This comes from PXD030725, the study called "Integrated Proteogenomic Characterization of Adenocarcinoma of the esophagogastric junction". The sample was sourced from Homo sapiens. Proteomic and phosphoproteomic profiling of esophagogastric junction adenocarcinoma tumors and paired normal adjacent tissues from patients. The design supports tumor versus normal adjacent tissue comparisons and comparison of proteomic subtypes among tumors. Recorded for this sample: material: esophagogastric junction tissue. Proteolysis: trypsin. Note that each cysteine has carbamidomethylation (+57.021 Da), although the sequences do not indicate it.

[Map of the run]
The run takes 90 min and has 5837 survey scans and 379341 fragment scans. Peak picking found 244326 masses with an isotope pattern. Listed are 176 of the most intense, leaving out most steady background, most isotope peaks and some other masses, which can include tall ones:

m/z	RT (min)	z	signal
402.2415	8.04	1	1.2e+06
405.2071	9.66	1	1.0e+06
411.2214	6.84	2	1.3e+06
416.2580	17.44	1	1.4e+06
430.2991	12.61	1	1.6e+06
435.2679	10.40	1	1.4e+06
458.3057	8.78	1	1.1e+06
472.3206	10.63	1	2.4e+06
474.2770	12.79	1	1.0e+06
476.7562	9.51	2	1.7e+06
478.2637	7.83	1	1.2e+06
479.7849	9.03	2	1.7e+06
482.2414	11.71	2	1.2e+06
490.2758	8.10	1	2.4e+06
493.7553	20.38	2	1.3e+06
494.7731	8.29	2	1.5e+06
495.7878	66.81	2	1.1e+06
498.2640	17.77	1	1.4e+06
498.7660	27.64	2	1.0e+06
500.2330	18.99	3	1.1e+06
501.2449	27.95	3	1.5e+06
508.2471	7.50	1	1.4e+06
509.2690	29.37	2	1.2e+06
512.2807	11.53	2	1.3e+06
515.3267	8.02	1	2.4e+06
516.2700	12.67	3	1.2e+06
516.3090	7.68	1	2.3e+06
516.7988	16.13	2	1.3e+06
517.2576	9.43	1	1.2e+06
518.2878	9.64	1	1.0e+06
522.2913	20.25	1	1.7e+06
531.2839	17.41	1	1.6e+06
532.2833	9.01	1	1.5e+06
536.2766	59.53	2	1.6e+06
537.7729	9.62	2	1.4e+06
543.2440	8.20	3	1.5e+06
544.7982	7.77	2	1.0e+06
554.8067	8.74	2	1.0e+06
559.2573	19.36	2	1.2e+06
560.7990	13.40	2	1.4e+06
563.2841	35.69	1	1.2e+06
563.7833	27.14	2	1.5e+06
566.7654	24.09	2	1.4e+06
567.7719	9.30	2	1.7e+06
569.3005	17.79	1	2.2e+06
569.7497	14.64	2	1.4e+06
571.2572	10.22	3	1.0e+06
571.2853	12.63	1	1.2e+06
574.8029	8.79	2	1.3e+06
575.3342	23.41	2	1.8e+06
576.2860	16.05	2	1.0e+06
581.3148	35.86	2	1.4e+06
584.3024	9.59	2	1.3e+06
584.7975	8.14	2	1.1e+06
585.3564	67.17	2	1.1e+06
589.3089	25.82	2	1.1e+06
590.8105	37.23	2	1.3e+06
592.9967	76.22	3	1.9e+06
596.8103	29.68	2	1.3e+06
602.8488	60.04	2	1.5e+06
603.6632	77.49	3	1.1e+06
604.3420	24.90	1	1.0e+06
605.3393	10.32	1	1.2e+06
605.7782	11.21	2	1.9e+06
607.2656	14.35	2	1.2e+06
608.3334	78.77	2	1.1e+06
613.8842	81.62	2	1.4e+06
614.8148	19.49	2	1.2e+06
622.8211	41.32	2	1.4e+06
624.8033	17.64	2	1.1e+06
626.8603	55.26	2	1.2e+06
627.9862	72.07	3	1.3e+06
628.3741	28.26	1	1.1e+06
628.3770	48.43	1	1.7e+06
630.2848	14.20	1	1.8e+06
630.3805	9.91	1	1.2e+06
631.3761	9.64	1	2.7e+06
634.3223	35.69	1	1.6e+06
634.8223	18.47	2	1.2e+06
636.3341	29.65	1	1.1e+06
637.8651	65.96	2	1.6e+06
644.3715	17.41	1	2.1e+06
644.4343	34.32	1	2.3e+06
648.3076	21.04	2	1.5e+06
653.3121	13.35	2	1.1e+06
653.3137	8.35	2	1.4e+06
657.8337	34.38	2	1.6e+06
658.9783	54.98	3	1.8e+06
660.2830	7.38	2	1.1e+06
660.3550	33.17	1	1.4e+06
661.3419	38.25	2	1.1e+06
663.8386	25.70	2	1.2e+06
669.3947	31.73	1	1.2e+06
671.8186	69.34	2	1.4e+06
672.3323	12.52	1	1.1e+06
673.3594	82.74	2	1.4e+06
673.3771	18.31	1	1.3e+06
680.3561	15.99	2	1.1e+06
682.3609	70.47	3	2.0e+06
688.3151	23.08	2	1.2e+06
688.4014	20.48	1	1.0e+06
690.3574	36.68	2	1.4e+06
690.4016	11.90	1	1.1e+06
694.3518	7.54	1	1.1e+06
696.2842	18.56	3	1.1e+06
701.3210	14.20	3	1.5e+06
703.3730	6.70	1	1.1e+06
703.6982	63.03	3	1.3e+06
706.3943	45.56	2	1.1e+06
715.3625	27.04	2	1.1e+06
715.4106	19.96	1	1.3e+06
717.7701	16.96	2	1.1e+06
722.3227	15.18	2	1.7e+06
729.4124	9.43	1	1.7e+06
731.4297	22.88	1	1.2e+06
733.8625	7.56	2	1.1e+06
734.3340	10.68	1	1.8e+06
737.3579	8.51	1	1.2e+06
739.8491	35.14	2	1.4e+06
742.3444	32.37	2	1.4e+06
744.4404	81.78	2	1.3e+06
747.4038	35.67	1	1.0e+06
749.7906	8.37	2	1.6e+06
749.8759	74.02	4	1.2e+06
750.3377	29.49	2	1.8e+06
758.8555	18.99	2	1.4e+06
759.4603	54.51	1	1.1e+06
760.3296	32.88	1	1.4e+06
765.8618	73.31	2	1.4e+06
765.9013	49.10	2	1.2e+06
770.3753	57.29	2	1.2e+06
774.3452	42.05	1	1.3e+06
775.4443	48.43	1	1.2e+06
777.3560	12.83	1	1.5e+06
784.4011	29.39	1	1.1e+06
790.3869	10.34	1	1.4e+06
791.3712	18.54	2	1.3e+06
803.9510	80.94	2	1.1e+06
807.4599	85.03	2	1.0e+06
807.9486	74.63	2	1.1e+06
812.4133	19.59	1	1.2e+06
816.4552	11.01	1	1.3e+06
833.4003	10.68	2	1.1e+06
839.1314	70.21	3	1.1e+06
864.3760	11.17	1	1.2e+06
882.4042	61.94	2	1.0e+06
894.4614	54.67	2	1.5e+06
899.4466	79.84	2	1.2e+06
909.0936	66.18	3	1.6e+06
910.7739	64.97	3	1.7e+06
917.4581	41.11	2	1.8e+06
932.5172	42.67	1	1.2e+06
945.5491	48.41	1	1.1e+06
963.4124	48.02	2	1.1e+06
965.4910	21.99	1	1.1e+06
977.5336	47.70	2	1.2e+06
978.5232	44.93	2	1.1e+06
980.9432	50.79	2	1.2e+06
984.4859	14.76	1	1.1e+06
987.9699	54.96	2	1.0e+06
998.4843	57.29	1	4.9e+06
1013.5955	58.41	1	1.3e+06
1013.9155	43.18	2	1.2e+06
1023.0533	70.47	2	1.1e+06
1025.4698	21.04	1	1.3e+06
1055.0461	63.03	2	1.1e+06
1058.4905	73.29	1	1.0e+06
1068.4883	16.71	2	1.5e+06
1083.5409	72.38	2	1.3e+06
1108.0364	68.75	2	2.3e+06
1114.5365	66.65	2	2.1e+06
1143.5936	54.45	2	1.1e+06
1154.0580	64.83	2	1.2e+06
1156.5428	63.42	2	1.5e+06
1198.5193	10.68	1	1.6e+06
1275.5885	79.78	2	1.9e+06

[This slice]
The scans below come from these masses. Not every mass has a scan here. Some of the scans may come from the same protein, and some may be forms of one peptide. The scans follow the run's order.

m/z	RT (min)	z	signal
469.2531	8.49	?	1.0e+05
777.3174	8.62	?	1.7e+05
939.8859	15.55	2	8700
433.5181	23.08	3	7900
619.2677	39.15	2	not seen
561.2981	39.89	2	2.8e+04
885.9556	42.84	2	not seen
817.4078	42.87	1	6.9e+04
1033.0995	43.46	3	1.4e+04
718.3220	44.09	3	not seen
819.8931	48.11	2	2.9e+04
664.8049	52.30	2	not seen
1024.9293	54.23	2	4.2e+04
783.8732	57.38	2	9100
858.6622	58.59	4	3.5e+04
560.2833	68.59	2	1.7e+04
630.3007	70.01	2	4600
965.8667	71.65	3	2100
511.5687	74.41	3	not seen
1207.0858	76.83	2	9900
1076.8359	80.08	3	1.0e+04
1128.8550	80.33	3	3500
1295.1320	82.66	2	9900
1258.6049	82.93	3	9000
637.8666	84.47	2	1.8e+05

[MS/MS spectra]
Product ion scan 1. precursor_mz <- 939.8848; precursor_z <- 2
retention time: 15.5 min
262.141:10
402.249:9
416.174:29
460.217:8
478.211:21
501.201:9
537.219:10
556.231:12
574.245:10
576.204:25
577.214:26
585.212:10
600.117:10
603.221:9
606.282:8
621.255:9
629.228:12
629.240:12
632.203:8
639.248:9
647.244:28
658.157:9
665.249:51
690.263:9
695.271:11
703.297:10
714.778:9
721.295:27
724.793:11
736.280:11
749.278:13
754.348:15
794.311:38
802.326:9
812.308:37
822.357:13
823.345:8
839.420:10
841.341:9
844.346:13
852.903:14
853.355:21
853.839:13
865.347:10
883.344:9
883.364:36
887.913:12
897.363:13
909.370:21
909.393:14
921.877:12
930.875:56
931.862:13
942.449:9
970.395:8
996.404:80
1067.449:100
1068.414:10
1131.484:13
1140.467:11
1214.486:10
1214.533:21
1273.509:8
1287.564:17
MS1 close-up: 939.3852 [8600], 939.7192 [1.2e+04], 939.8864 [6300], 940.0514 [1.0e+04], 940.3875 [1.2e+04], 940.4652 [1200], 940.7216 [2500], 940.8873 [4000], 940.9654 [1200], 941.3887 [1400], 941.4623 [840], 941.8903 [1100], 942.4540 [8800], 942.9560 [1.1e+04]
Rank 1: SSTGTCAFASSTDQSEDK
Posterior probability: 99%
Ions assigned: 262.141 [y2]; 416.174 [b5-H2O]; 478.211 [y4]; 576.204 [b6-H2O]; 606.282 [y5]; 647.244 [b7-H2O]; 665.249 [b7]; 703.297 [y6-H2O]; 714.778 [y13-NH3++]; 721.295 [y6]; 794.311 [b8-H2O]; 802.326 [y15++]; 822.357 [y7]; 844.346 [y16-NH3++]; 865.347 [b9-H2O]; 883.364 [b9]; 909.370 [y8]; 930.875 [prec-H2O++]; 970.395 [b10]; 996.404 [y9]; 1067.449 [y10]; 1140.467 [b12-H2O]; 1214.533 [y11]; 1273.509 [b13]

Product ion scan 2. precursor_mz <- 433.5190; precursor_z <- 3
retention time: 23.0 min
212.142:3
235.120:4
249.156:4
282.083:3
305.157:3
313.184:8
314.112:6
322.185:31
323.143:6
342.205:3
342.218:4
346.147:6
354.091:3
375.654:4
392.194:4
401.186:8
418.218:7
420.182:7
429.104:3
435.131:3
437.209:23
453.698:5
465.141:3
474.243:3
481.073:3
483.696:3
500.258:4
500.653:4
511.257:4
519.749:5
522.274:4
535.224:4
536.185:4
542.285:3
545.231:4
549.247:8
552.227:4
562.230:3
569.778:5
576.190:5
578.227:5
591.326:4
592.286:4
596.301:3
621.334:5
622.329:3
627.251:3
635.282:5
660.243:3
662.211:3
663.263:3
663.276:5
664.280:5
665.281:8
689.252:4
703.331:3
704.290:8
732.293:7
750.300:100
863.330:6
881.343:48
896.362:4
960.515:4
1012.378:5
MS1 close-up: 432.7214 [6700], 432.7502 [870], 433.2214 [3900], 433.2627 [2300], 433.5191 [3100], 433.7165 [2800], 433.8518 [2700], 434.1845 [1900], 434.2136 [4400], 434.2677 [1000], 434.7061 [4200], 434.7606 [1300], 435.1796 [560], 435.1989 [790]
Rank 1: KTGMMDT(-h2o)DDFR
Posterior probability: 80%
Runners-up: KTGMMDTD(-h2o)DFR 10%
These differ only in where the modification sits.
Ions assigned (top candidate): 212.142 [b2-H2O]; 305.157 [y2-NH3]; 322.185 [y2]; 375.654 [y6++]; 401.186 [b4-NH3]; 418.218 [b4]; 420.182 [y3-NH3]; 435.131 [internal GMMD]; 437.209 [y3]; 549.247 [b5]; 552.227 [y4]; 635.282 [y5]; 664.280 [b6]; 732.293 [y6-H2O]; 750.300 [y6]; 863.330 [y7-H2O]; 881.343 [y7]; 1012.378 [y8]

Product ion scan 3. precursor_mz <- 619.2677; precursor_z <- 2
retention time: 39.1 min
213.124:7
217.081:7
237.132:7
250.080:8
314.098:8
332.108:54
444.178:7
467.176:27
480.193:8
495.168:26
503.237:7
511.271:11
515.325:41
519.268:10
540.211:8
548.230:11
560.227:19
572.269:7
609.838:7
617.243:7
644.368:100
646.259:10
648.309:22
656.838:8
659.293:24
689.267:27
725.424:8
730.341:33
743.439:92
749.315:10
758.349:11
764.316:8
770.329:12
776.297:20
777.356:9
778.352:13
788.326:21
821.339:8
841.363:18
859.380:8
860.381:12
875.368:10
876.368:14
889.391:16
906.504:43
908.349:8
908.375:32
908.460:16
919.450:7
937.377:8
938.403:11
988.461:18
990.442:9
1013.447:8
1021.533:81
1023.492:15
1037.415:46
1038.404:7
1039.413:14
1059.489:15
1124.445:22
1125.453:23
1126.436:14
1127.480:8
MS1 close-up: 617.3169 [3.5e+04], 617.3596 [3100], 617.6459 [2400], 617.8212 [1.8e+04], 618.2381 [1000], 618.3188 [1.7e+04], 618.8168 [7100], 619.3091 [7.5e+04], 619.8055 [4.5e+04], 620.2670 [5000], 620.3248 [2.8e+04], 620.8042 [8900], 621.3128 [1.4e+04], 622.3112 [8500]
Rank 1: LSESGFHMVAC
Posterior probability: 99%
Ions assigned: 480.193 [y4]; 617.243 [y5]; 758.349 [b7]; 764.316 [y6]; 821.339 [y7]; 889.391 [b8]; 908.375 [y8]; 988.461 [b9]; 1037.415 [y9]; 1059.489 [b10]; 1124.445 [y10]; 1125.453 [y10 M+1]

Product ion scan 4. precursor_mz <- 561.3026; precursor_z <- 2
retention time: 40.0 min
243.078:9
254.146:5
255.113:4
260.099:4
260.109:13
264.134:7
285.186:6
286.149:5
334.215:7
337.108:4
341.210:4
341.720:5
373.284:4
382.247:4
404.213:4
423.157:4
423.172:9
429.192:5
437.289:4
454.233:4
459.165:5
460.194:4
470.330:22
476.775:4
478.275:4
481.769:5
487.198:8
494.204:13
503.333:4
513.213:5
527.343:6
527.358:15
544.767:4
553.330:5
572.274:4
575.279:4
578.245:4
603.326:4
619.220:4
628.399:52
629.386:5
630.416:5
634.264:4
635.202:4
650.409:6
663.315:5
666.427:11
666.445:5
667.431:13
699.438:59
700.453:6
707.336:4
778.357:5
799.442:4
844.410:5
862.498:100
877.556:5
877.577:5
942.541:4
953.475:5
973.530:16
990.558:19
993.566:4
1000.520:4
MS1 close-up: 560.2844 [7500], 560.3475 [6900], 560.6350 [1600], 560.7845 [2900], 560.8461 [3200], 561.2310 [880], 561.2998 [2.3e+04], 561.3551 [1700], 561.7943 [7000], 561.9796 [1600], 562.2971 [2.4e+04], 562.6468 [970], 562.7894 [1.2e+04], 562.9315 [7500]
Rank 1: MQYATGPLLK
Posterior probability: 99%
Ions assigned: 243.078 [b2-NH3]; 260.109 [b2]; 373.284 [y3]; 423.172 [b3]; 470.330 [y4]; 494.204 [b4]; 527.358 [y5]; 628.399 [y6]; 634.264 [b6-H2O]; 699.438 [y7]; 844.410 [b8-H2O]; 862.498 [y8]; 973.530 [y9-NH3]; 990.558 [y9]

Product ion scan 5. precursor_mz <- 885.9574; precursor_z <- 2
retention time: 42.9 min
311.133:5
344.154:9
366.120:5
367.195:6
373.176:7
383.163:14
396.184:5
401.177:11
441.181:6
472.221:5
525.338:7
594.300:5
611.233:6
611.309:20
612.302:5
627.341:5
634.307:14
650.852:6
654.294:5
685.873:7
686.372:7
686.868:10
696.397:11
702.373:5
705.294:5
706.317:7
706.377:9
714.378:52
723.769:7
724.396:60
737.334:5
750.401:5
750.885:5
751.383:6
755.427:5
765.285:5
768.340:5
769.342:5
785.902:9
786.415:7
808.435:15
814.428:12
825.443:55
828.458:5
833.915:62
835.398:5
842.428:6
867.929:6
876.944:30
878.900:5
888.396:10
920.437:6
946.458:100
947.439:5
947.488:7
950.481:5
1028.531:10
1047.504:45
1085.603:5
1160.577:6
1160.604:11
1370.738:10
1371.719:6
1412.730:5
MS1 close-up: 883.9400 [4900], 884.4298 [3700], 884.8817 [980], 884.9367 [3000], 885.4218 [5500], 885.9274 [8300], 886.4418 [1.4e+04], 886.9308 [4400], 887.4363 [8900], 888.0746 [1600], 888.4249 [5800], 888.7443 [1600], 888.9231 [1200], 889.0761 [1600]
Rank 1: SGGAAGPLLTPSQSLDGSR
Posterior probability: 90%
Ions assigned: 344.154 [b5]; 383.163 [b6-H2O]; 401.177 [b6]; 611.309 [b8]; 634.307 [y6]; 685.873 [y13++]; 686.372 [y13++ M+1]; 686.868 [y13++ M+2]; 706.377 [b9-H2O]; 714.378 [y14++]; 724.396 [b9]; 825.443 [b10]; 833.915 [y18-NH3++]; 842.428 [y18++]; 876.944 [prec-H2O++]; 946.458 [y9]; 1047.504 [y10]; 1160.604 [y11]; 1370.738 [y13]

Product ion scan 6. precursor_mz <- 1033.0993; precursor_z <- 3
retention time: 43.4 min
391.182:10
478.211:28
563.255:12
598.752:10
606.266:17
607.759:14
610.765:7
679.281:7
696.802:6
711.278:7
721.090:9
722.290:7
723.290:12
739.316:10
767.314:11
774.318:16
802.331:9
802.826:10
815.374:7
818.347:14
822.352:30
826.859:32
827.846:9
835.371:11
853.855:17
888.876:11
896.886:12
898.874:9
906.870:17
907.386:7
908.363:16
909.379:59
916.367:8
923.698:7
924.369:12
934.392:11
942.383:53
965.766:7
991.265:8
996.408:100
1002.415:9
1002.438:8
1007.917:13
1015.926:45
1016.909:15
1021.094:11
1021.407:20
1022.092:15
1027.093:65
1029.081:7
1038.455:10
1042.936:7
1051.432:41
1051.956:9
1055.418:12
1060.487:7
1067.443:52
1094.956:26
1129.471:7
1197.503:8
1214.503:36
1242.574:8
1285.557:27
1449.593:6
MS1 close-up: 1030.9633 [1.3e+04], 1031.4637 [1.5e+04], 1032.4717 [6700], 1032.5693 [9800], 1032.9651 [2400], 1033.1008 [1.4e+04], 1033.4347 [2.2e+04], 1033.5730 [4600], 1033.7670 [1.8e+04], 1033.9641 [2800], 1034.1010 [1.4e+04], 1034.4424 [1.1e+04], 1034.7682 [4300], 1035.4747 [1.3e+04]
Compared with scan 1, the neutral mass is about 1218.52 Da heavier. Recurring here: that scan's y4, y7, y8, y9, y10 and y15++.
Rank 1: LSESGFHMVACSSTGTCAFASSTDQSEDK
Posterior probability: 90%
Ions assigned: 391.182 [y3]; 478.211 [y4]; 598.752 [y11-H2O++]; 606.266 [y5]; 607.759 [y11++]; 723.290 [y13++]; 767.314 [b15-H2O++]; 802.331 [y15++]; 802.826 [y15++ M+1]; 822.352 [y7]; 826.859 [b16++]; 906.870 [b17++]; 909.379 [y8]; 942.383 [b18++]; 996.408 [y9]; 1015.926 [b19++]; 1027.093 [prec-H2O+++]; 1051.432 [b20++]; 1055.418 [y20++]; 1067.443 [y10]; 1094.956 [b21++]; 1129.471 [b22-H2O++]; 1197.503 [y11-NH3]; 1214.503 [y11]; 1285.557 [y12]

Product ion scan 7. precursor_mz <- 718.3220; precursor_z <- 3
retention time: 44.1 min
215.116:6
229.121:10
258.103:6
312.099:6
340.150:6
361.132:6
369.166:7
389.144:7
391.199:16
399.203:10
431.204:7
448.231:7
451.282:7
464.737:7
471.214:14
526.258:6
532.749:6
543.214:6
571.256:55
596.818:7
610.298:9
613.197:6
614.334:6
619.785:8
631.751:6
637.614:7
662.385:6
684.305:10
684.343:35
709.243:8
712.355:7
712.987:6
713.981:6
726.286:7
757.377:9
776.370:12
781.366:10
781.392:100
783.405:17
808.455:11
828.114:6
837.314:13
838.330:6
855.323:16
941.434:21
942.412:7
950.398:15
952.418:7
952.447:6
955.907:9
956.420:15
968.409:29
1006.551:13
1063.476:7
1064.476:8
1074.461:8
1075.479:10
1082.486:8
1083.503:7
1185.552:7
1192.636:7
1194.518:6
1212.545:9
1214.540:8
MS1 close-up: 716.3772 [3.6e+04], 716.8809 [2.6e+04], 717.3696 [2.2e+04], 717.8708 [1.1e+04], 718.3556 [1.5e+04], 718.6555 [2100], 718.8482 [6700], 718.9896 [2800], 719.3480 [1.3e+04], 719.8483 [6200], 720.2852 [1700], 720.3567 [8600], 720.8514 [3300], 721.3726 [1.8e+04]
Rank 1: EICEAHDILMCPLGDHSR
Posterior probability: 90%
Ions assigned: 391.199 [y7++]; 399.203 [y3]; 471.214 [y8++]; 571.256 [y5]; 637.614 [y16+++]; 684.343 [y6]; 781.392 [y7]; 837.314 [b7-H2O]; 855.323 [b7]; 941.434 [y8]; 950.398 [b8-H2O]; 955.907 [y16++]; 968.409 [b8]; 1063.476 [b9-H2O]; 1064.476 [b9-H2O M+1]; 1185.552 [y10]; 1194.518 [b10-H2O]; 1212.545 [b10]

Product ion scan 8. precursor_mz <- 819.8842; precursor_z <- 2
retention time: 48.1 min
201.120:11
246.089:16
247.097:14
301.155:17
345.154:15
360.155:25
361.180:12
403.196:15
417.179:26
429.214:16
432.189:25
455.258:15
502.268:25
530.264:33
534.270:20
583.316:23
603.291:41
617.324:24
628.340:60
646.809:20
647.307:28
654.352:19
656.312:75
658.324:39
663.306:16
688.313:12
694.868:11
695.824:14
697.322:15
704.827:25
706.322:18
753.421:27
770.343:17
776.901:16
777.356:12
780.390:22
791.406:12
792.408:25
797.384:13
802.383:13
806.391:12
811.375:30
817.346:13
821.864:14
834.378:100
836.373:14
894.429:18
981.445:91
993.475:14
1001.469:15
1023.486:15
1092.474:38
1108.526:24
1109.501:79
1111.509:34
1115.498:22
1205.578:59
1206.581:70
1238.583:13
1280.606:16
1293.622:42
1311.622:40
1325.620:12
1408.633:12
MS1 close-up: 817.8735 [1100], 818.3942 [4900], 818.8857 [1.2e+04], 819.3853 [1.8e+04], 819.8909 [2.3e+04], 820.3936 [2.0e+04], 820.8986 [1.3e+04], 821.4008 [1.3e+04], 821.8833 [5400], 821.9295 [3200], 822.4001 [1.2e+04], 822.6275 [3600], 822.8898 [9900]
Rank 1: VMEGLQFGNECLNK
Posterior probability: 99%
Ions assigned: 360.155 [b3]; 417.179 [b4]; 502.268 [a5]; 530.264 [b5]; 534.270 [y4]; 603.291 [y10-NH3++]; 658.324 [b6]; 663.306 [y5]; 695.824 [y12-H2O++]; 704.827 [y12++]; 770.343 [y13++]; 777.356 [y6]; 811.375 [prec-NH3++]; 817.346 [y7-NH3]; 834.378 [y7]; 981.445 [y8]; 1092.474 [y9-NH3]; 1109.501 [y9]; 1205.578 [y10-NH3]; 1206.581 [y10-NH3 M+1]; 1408.633 [y12]
Probable co-eluting peptide: MNVSPDVNYEELAR, 2+, precursor 818.88. Ions: 246.089 [b2]; 432.189 [b4]; 617.324 [y5]; 780.390 [y6]; 894.429 [y7]; 1108.526 [y9]

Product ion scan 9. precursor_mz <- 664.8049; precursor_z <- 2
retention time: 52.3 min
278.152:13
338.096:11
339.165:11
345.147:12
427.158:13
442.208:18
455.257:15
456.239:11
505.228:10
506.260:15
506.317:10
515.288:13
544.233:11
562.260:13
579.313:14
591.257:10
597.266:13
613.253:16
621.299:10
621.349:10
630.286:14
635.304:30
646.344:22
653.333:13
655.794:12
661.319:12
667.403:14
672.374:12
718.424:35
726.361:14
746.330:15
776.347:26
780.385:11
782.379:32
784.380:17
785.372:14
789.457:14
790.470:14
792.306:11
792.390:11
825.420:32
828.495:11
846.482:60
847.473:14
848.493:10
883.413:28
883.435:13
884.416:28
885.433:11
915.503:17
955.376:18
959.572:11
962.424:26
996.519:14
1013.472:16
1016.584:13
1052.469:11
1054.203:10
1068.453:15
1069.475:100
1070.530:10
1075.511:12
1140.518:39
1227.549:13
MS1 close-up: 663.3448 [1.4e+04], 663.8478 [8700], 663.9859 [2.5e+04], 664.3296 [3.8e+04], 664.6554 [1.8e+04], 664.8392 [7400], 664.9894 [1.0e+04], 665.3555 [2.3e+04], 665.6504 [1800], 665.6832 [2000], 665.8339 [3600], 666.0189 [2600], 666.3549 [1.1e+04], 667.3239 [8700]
Rank 1: TSAGETFEDLMK
Posterior probability: 99%
Ions assigned: 278.152 [y2]; 442.208 [y7++]; 505.228 [internal FEDL]; 506.260 [y4]; 562.260 [y10-NH3++]; 635.304 [y5]; 655.794 [prec-H2O++]; 782.379 [y6]; 883.413 [y7]; 884.416 [y7 M+1]; 1052.469 [y9-NH3]; 1069.475 [y9]; 1140.518 [y10]; 1227.549 [y11]

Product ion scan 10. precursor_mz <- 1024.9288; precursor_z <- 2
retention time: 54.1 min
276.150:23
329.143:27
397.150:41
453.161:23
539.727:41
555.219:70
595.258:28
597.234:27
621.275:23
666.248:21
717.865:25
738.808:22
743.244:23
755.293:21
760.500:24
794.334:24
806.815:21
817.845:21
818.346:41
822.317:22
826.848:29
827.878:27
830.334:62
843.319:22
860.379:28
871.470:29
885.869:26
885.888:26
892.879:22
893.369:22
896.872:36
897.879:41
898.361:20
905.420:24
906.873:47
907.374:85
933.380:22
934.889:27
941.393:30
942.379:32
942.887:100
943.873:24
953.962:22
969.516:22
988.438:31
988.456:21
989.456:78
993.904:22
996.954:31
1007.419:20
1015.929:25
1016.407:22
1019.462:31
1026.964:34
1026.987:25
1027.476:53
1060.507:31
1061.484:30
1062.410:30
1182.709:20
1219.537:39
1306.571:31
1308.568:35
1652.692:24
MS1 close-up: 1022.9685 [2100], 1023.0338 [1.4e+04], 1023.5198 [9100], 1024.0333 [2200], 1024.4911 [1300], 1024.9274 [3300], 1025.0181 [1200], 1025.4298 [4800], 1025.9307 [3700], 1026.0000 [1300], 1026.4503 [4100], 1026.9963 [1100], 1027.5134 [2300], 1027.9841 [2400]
Rank 1: LSESGFHMVACSSTGTCAF
Posterior probability: 50%
Runners-up: other 50%
Ions assigned: 397.150 [y3]; 555.219 [y5]; 738.808 [b14-H2O++]; 817.845 [b16-H2O++]; 826.848 [b16++]; 830.334 [y8]; 897.879 [b17-H2O++]; 906.873 [b17++]; 907.374 [b17++ M+1]; 933.380 [b18-H2O++]; 942.379 [b18++]; 988.456 [b9]; 1015.929 [prec-H2O++]; 1016.407 [prec-NH3++]; 1219.537 [b11]; 1306.571 [b12]; 1652.692 [b16]

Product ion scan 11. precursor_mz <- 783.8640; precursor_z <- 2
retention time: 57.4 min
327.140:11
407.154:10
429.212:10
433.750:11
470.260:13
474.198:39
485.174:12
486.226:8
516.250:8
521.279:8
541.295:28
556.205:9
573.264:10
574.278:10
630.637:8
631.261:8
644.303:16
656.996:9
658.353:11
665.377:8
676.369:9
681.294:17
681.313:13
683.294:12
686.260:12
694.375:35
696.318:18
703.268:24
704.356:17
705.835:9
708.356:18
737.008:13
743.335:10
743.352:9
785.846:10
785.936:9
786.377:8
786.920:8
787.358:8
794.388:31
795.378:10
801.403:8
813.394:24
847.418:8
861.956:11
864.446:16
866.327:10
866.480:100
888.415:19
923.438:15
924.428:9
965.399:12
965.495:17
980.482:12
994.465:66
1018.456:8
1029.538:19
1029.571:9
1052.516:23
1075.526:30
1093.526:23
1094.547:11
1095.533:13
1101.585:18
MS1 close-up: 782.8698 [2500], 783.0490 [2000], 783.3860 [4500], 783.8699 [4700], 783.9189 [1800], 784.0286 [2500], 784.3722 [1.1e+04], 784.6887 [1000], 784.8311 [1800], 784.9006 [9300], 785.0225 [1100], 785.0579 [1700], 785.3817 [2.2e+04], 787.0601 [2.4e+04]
Rank 1: ASWEVAEICTLCK
Posterior probability: 99%
Ions assigned: 327.140 [b3-H2O]; 474.198 [b4]; 521.279 [y4]; 573.264 [b5]; 644.303 [b6]; 681.313 [y5]; 696.318 [y11-NH3++]; 794.388 [y6]; 923.438 [y7]; 994.465 [y8]; 1075.526 [y9-H2O]; 1093.526 [y9]

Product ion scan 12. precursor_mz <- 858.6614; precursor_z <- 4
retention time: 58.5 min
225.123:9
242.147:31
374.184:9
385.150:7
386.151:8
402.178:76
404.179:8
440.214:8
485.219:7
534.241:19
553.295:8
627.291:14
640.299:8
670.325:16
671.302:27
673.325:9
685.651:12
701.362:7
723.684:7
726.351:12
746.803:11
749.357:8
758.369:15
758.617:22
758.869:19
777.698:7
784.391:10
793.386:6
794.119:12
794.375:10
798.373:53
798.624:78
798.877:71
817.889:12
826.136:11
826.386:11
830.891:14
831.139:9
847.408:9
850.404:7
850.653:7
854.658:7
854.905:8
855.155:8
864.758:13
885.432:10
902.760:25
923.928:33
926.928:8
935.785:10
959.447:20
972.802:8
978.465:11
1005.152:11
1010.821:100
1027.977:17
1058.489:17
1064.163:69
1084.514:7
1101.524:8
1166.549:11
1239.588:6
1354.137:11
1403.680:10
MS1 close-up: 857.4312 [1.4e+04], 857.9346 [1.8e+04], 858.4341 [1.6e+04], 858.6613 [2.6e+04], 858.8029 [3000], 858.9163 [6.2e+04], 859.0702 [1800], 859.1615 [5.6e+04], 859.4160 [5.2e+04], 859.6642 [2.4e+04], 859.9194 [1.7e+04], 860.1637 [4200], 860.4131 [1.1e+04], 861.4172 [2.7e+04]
Rank 1: LQCPQVDLFYLHAPDHGTPVEETLHACQR
Posterior probability: 99%
Ions assigned: 225.123 [b2-NH3]; 242.147 [b2]; 374.184 [a3]; 385.150 [b3-NH3]; 386.151 [internal QCP]; 402.178 [b3]; 440.214 [internal PQVD]; 485.219 [internal CPQV]; 534.241 [y4]; 553.295 [internal PQVDL]; 627.291 [b5]; 670.325 [y11++]; 671.302 [y5]; 685.651 [y18+++]; 726.351 [b6]; 749.357 [y13++]; 758.369 [y26++++]; 758.617 [y26++++ M+1]; 758.869 [y26++++ M+2]; 777.698 [y20+++]; 784.391 [y6]; 793.386 [b13++]; 798.373 [y27++++]; 798.624 [y27++++ M+1]; 798.877 [y27++++ M+2]; 817.889 [y14++]; 885.432 [y7]; 902.760 [y23+++]; 923.928 [y16++]; 935.785 [y24+++]; 959.447 [y17++]; 978.465 [y25+++]; 1010.821 [y26+++]; 1027.977 [y18++]; 1064.163 [y27+++]; 1084.514 [y19++]; 1101.524 [b9]; 1239.588 [y21++]

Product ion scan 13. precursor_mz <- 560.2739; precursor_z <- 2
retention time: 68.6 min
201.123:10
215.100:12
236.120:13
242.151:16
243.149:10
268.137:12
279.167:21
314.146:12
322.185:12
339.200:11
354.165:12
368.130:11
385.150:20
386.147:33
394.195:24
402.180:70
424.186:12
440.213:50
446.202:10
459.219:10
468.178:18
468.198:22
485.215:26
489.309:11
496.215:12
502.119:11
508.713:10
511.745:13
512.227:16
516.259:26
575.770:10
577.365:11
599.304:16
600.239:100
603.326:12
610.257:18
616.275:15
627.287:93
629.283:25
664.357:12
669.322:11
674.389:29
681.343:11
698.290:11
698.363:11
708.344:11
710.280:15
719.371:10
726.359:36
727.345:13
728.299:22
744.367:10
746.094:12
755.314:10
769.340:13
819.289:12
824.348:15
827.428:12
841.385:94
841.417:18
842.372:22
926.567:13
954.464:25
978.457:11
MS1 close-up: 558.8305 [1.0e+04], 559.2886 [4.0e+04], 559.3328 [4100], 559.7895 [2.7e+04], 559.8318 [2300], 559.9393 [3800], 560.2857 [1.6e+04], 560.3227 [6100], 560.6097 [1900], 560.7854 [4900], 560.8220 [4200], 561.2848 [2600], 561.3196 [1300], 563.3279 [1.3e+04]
Compared with scan 12, the neutral mass is about 2312.08 Da lighter. The peaks in common include scan 12's b2, b3, b5 and b6.
Rank 1: LQCPQVDLF
Posterior probability: 99%
Ions assigned: 242.151 [b2]; 279.167 [y2]; 385.150 [b3-NH3]; 386.147 [internal QCP]; 394.195 [y3]; 402.180 [b3]; 440.213 [internal PQVD]; 485.215 [internal CPQV]; 610.257 [b5-NH3]; 627.287 [b5]; 698.363 [a6]; 708.344 [b6-H2O]; 726.359 [b6]; 824.348 [b7-NH3]; 841.385 [b7]; 954.464 [b8]

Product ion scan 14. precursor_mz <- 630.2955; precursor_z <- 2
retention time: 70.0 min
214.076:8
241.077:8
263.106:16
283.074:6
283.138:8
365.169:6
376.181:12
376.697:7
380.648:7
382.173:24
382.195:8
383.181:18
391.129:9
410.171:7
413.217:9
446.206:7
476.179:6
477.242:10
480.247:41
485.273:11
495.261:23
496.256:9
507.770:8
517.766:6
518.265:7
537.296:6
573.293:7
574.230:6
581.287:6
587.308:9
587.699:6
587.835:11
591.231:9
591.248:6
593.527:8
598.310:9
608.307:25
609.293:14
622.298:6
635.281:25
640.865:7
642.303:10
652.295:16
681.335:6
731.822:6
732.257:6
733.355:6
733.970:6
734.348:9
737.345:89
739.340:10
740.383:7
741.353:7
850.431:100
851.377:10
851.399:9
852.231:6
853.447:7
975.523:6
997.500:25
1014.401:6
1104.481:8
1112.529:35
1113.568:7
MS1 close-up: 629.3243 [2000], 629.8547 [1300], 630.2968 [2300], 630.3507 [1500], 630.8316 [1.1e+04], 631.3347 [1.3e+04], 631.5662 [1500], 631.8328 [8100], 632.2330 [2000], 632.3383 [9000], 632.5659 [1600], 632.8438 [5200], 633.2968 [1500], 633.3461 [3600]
Rank 1: FN(deam)FLEQAFDK
Posterior probability: 99%
Ions assigned: 263.106 [b2]; 382.173 [a3]; 410.171 [b3]; 480.247 [y4]; 518.265 [internal FLEQ]; 608.307 [y5]; 635.281 [b5-NH3]; 652.295 [b5]; 737.345 [y6]; 850.431 [y7]; 851.399 [b7]; 997.500 [y8]; 1112.529 [y9]

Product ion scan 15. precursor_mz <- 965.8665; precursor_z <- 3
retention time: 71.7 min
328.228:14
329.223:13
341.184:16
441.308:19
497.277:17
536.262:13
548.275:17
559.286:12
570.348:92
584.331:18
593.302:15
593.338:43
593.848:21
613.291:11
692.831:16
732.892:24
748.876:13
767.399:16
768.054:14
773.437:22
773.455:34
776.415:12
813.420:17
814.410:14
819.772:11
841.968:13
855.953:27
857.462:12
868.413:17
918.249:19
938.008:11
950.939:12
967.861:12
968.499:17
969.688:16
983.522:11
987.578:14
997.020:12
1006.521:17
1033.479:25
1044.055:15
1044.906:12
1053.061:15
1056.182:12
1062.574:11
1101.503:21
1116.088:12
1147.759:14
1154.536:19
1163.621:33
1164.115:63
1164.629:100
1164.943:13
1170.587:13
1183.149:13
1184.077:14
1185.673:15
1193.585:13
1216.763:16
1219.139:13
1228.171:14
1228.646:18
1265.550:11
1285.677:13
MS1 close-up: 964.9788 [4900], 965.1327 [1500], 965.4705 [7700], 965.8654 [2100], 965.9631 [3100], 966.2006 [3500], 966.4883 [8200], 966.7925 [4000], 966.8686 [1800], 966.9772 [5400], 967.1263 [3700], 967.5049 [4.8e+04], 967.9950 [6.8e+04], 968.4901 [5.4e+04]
Rank 1: TLLLEPEGPAPHAELAAPTTIPVTTSLR
Posterior probability: 90%
Ions assigned: 328.228 [b3]; 441.308 [b4]; 570.348 [b5]; 584.331 [y11-H2O++]; 593.338 [y11++]; 773.455 [y7]; 855.953 [b17++]; 938.008 [y18++]; 987.578 [y9]; 1053.061 [b21-H2O++]; 1163.621 [y23++]; 1164.115 [y23++ M+1]; 1185.673 [y11]; 1219.139 [y24-H2O++]

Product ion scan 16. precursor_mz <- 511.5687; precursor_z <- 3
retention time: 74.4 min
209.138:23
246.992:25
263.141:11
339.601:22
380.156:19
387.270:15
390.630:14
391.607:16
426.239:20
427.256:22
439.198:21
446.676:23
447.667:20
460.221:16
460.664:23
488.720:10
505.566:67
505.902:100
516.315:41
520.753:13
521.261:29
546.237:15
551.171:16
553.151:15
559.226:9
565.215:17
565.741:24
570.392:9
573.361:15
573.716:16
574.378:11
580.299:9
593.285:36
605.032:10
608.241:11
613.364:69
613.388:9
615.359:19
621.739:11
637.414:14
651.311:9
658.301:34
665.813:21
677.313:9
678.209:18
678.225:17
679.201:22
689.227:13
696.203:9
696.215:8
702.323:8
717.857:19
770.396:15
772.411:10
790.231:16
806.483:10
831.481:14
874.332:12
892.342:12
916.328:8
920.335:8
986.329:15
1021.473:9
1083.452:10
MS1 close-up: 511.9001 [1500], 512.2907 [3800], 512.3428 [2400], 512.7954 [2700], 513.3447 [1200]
Rank 1: EAEYFELPELVR + a calcium ion in place of two protons (+37.947 Da) (site open)
Posterior probability: 40%
Runners-up: other 60%
Ions assigned: 387.270 [y3]; 505.566 [prec-H2O+++]; 505.902 [prec-NH3+++]; 516.315 [y4]; 613.364 [y5]; 658.301 [y10-NH3++]; 678.209 [b5]; 702.323 [y11++]; 892.342 [a7]; 920.335 [b7]

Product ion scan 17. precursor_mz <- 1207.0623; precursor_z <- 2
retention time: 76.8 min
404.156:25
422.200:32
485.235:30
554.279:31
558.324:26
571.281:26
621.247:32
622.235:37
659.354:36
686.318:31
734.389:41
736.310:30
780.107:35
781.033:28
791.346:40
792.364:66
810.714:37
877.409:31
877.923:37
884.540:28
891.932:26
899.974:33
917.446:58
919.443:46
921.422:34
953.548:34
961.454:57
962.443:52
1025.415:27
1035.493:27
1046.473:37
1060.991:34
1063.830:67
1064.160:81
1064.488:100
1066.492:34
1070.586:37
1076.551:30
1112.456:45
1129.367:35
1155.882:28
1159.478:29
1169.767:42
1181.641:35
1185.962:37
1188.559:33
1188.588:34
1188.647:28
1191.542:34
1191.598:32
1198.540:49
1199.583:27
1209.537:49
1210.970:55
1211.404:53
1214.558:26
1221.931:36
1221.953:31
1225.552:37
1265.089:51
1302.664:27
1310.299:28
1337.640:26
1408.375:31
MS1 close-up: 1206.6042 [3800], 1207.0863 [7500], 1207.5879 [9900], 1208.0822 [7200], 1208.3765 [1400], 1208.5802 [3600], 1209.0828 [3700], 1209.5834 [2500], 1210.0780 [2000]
Rank 1: MYSDGQSETILGGLGLGLGGGDCR
Posterior probability: 60%
Runners-up: other 40%
Ions assigned: 621.247 [y6]; 791.346 [y8]; 961.454 [y10]; 1112.456 [b10]; 1188.588 [y13]; 1198.540 [prec-NH3++]; 1225.552 [b11]

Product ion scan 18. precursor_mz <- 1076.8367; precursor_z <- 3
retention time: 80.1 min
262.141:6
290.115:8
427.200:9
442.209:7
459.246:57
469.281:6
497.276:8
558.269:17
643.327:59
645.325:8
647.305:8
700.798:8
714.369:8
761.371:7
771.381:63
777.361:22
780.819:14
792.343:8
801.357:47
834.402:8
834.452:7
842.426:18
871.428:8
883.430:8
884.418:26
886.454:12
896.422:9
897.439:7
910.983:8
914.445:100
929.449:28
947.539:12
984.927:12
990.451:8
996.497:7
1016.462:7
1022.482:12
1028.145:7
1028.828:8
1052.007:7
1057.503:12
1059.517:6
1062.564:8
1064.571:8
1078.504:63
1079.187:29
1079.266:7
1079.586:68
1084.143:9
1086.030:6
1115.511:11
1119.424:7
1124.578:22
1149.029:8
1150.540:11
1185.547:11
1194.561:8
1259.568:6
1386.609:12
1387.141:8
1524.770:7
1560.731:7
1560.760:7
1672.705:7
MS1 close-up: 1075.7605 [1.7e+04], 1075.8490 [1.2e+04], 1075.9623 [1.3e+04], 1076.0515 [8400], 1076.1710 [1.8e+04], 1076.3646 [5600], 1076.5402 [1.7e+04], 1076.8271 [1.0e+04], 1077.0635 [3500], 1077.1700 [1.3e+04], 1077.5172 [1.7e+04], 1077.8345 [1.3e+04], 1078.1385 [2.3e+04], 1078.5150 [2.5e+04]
Rank 1: EGSLGDELLPLGYSEPEQQEGASAGAPSPTLE
Posterior probability: 90%
Ions assigned: 459.246 [y4]; 643.327 [y6]; 647.305 [internal PLGYSE]; 714.369 [y7]; 771.381 [y8]; 801.357 [b8]; 842.426 [y9]; 896.422 [b9-H2O]; 914.445 [b9]; 929.449 [y10]; 1057.503 [y12]; 1124.578 [b11]; 1560.731 [b15]

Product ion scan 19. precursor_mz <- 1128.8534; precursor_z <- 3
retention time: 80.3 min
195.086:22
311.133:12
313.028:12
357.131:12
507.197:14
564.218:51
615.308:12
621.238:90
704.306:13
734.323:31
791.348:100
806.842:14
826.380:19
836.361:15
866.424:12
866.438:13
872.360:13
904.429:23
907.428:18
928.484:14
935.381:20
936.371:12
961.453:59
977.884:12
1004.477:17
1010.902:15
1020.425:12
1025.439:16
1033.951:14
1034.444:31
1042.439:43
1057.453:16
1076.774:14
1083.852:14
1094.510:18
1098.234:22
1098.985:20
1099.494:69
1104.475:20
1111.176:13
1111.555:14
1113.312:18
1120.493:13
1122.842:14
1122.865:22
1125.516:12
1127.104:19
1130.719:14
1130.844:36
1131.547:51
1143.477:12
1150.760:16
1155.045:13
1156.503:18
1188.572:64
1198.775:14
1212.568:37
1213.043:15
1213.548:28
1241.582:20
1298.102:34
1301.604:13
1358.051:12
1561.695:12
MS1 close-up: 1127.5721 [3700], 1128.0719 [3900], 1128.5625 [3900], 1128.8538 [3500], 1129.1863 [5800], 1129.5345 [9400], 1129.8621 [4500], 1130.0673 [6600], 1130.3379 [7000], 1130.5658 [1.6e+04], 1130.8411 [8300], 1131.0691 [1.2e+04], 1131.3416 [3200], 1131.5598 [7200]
Rank 1: GHTELDTAFMYSDGQSETILGGLGLGLGGGDCR
Posterior probability: 90%
Ions assigned: 195.086 [b2]; 507.197 [y4]; 564.218 [y5]; 621.238 [y6]; 734.323 [y7]; 791.348 [y8]; 866.438 [y18++]; 904.429 [y9]; 935.381 [b17++]; 961.453 [y10]; 1033.951 [b19-NH3++]; 1034.444 [b19-NH3++ M+1]; 1042.439 [b19++]; 1098.985 [b20++]; 1122.842 [prec-H2O+++]; 1131.547 [y12]; 1188.572 [y13]; 1212.568 [b23++]

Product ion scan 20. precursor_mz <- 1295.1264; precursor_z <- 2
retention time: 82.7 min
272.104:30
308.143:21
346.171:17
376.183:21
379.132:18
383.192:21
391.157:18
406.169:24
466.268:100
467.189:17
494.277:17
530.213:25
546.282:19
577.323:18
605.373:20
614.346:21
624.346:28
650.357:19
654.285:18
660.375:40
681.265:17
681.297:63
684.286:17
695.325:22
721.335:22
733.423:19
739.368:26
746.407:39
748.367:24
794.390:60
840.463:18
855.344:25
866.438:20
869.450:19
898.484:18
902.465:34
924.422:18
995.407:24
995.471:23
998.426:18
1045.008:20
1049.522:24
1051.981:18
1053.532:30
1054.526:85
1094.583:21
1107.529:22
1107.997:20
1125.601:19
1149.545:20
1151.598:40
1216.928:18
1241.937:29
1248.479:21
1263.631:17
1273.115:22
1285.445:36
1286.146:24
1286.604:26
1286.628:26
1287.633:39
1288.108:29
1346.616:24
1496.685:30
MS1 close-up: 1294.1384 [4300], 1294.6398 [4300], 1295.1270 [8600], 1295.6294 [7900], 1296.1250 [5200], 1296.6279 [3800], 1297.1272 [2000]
Rank 1: FVELGLSNYASWEVAEICTLCK
Posterior probability: 90%
Ions assigned: 376.183 [b3]; 546.282 [b5]; 681.297 [y5]; 746.407 [b7]; 794.390 [y6]; 1107.529 [y19++]; 1286.604 [prec-NH3++]; 1496.685 [b13]

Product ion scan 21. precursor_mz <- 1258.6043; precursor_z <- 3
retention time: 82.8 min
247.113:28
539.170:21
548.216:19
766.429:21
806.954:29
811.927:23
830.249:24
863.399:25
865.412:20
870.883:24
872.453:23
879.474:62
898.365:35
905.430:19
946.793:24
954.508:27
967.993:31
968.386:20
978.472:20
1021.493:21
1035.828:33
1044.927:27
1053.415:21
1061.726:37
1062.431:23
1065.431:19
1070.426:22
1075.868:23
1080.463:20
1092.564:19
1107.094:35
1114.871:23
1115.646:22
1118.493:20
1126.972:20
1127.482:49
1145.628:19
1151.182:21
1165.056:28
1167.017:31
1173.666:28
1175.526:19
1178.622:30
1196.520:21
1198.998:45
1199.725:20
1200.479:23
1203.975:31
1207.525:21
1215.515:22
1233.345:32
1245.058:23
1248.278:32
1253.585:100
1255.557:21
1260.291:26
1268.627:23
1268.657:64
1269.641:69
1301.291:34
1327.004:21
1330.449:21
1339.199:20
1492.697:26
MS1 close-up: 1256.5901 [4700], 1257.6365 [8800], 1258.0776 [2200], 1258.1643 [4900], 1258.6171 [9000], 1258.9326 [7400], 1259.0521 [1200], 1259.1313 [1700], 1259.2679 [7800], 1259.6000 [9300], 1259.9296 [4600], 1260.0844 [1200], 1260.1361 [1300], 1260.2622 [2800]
Rank 1: unassigned

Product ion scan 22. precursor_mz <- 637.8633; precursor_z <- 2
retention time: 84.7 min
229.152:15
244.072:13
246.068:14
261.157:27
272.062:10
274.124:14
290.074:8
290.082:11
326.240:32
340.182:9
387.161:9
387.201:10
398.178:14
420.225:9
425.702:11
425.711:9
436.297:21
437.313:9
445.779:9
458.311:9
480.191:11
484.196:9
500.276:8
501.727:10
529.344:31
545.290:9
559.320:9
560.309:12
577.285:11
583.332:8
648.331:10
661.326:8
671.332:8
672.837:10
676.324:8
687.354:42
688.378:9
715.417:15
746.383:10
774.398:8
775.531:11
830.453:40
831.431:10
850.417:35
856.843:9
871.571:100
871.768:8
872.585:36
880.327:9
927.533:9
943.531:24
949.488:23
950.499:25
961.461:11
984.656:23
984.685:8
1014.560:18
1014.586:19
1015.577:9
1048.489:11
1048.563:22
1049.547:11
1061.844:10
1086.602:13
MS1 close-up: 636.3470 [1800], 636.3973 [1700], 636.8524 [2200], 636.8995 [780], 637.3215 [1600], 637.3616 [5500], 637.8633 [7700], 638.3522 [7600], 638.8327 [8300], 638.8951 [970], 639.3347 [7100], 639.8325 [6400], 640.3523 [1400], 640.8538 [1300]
Rank 1: FLALDWAGLLR
Posterior probability: 99%
Ions assigned: 261.157 [b2]; 458.311 [y4]; 529.344 [y5]; 560.309 [b5]; 715.417 [y6]; 746.383 [b6]; 830.453 [y7]; 943.531 [y8]; 1014.560 [y9]

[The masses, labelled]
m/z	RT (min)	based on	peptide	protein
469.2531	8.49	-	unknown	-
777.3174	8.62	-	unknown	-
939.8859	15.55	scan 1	SSTGTCAFASSTDQSEDK	KCTD12
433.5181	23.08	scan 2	KTGMMDT(-h2o)DDFR (site uncertain)	ACTN1 (or a close relative)
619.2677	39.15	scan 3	LSESGFHMVAC	KCTD12
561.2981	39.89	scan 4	MQYATGPLLK	SELENOT
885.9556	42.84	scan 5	SGGAAGPLLTPSQSLDGSR	KCTD12
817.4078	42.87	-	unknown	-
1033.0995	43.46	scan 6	LSESGFHMVACSSTGTCAFASSTDQSEDK	KCTD12
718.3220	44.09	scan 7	EICEAHDILMCPLGDHSR	ANO9
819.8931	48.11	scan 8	VMEGLQFGNECLNK	CHMP6
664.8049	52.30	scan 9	TSAGETFEDLMK	ANO9
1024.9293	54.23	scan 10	LSESGFHMVACSSTGTCAF (only a guess)	KCTD12, if the peptide is right
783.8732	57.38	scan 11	ASWEVAEICTLCK	AKR7A2
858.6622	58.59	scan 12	LQCPQVDLFYLHAPDHGTPVEETLHACQR	AKR7A2
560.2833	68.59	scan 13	LQCPQVDLF	AKR7A2
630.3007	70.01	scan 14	FN(deam)FLEQAFDK	KCTD12
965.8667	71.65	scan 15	TLLLEPEGPAPHAELAAPTTIPVTTSLR	ANO9
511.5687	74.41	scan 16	EAEYFELPELVR with a calcium ion in place of two protons (+37.947 Da) (unlocalised) (only a guess)	KCTD12, if the peptide is right
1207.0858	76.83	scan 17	MYSDGQSETILGGLGLGLGGGDCR (uncertain)	AKR7A2, if the peptide is right
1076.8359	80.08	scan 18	EGSLGDELLPLGYSEPEQQEGASAGAPSPTLE	KCTD12
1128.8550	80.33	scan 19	GHTELDTAFMYSDGQSETILGGLGLGLGGGDCR	AKR7A2
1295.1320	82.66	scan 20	FVELGLSNYASWEVAEICTLCK	AKR7A2
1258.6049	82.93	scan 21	unknown	-
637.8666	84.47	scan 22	FLALDWAGLLR	MAST3

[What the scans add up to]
- Scans 1, 3, 5, 6, 14 and 18: 6 peptides of BTB/POZ domain-containing protein KCTD12 (KCTD12, Q96CX2). These scans cover residues 149-180, 187-205 and 274-312 of its 325 residues. Scans 10 and 16 may belong here too.
- Scans 7, 9 and 15: 3 peptides of Anoctamin-9 (ANO9, A1A5B4). These scans cover residues 92-119, 132-143 and 227-244 of its 782 residues.
- Scans 11, 12, 13, 19 and 20: 5 peptides of Aflatoxin B1 aldehyde reductase member 2 (AKR7A2, O43488). These scans cover residues 67-99, 130-158 and 165-186 of its 359 residues. Scan 17 may belong here too.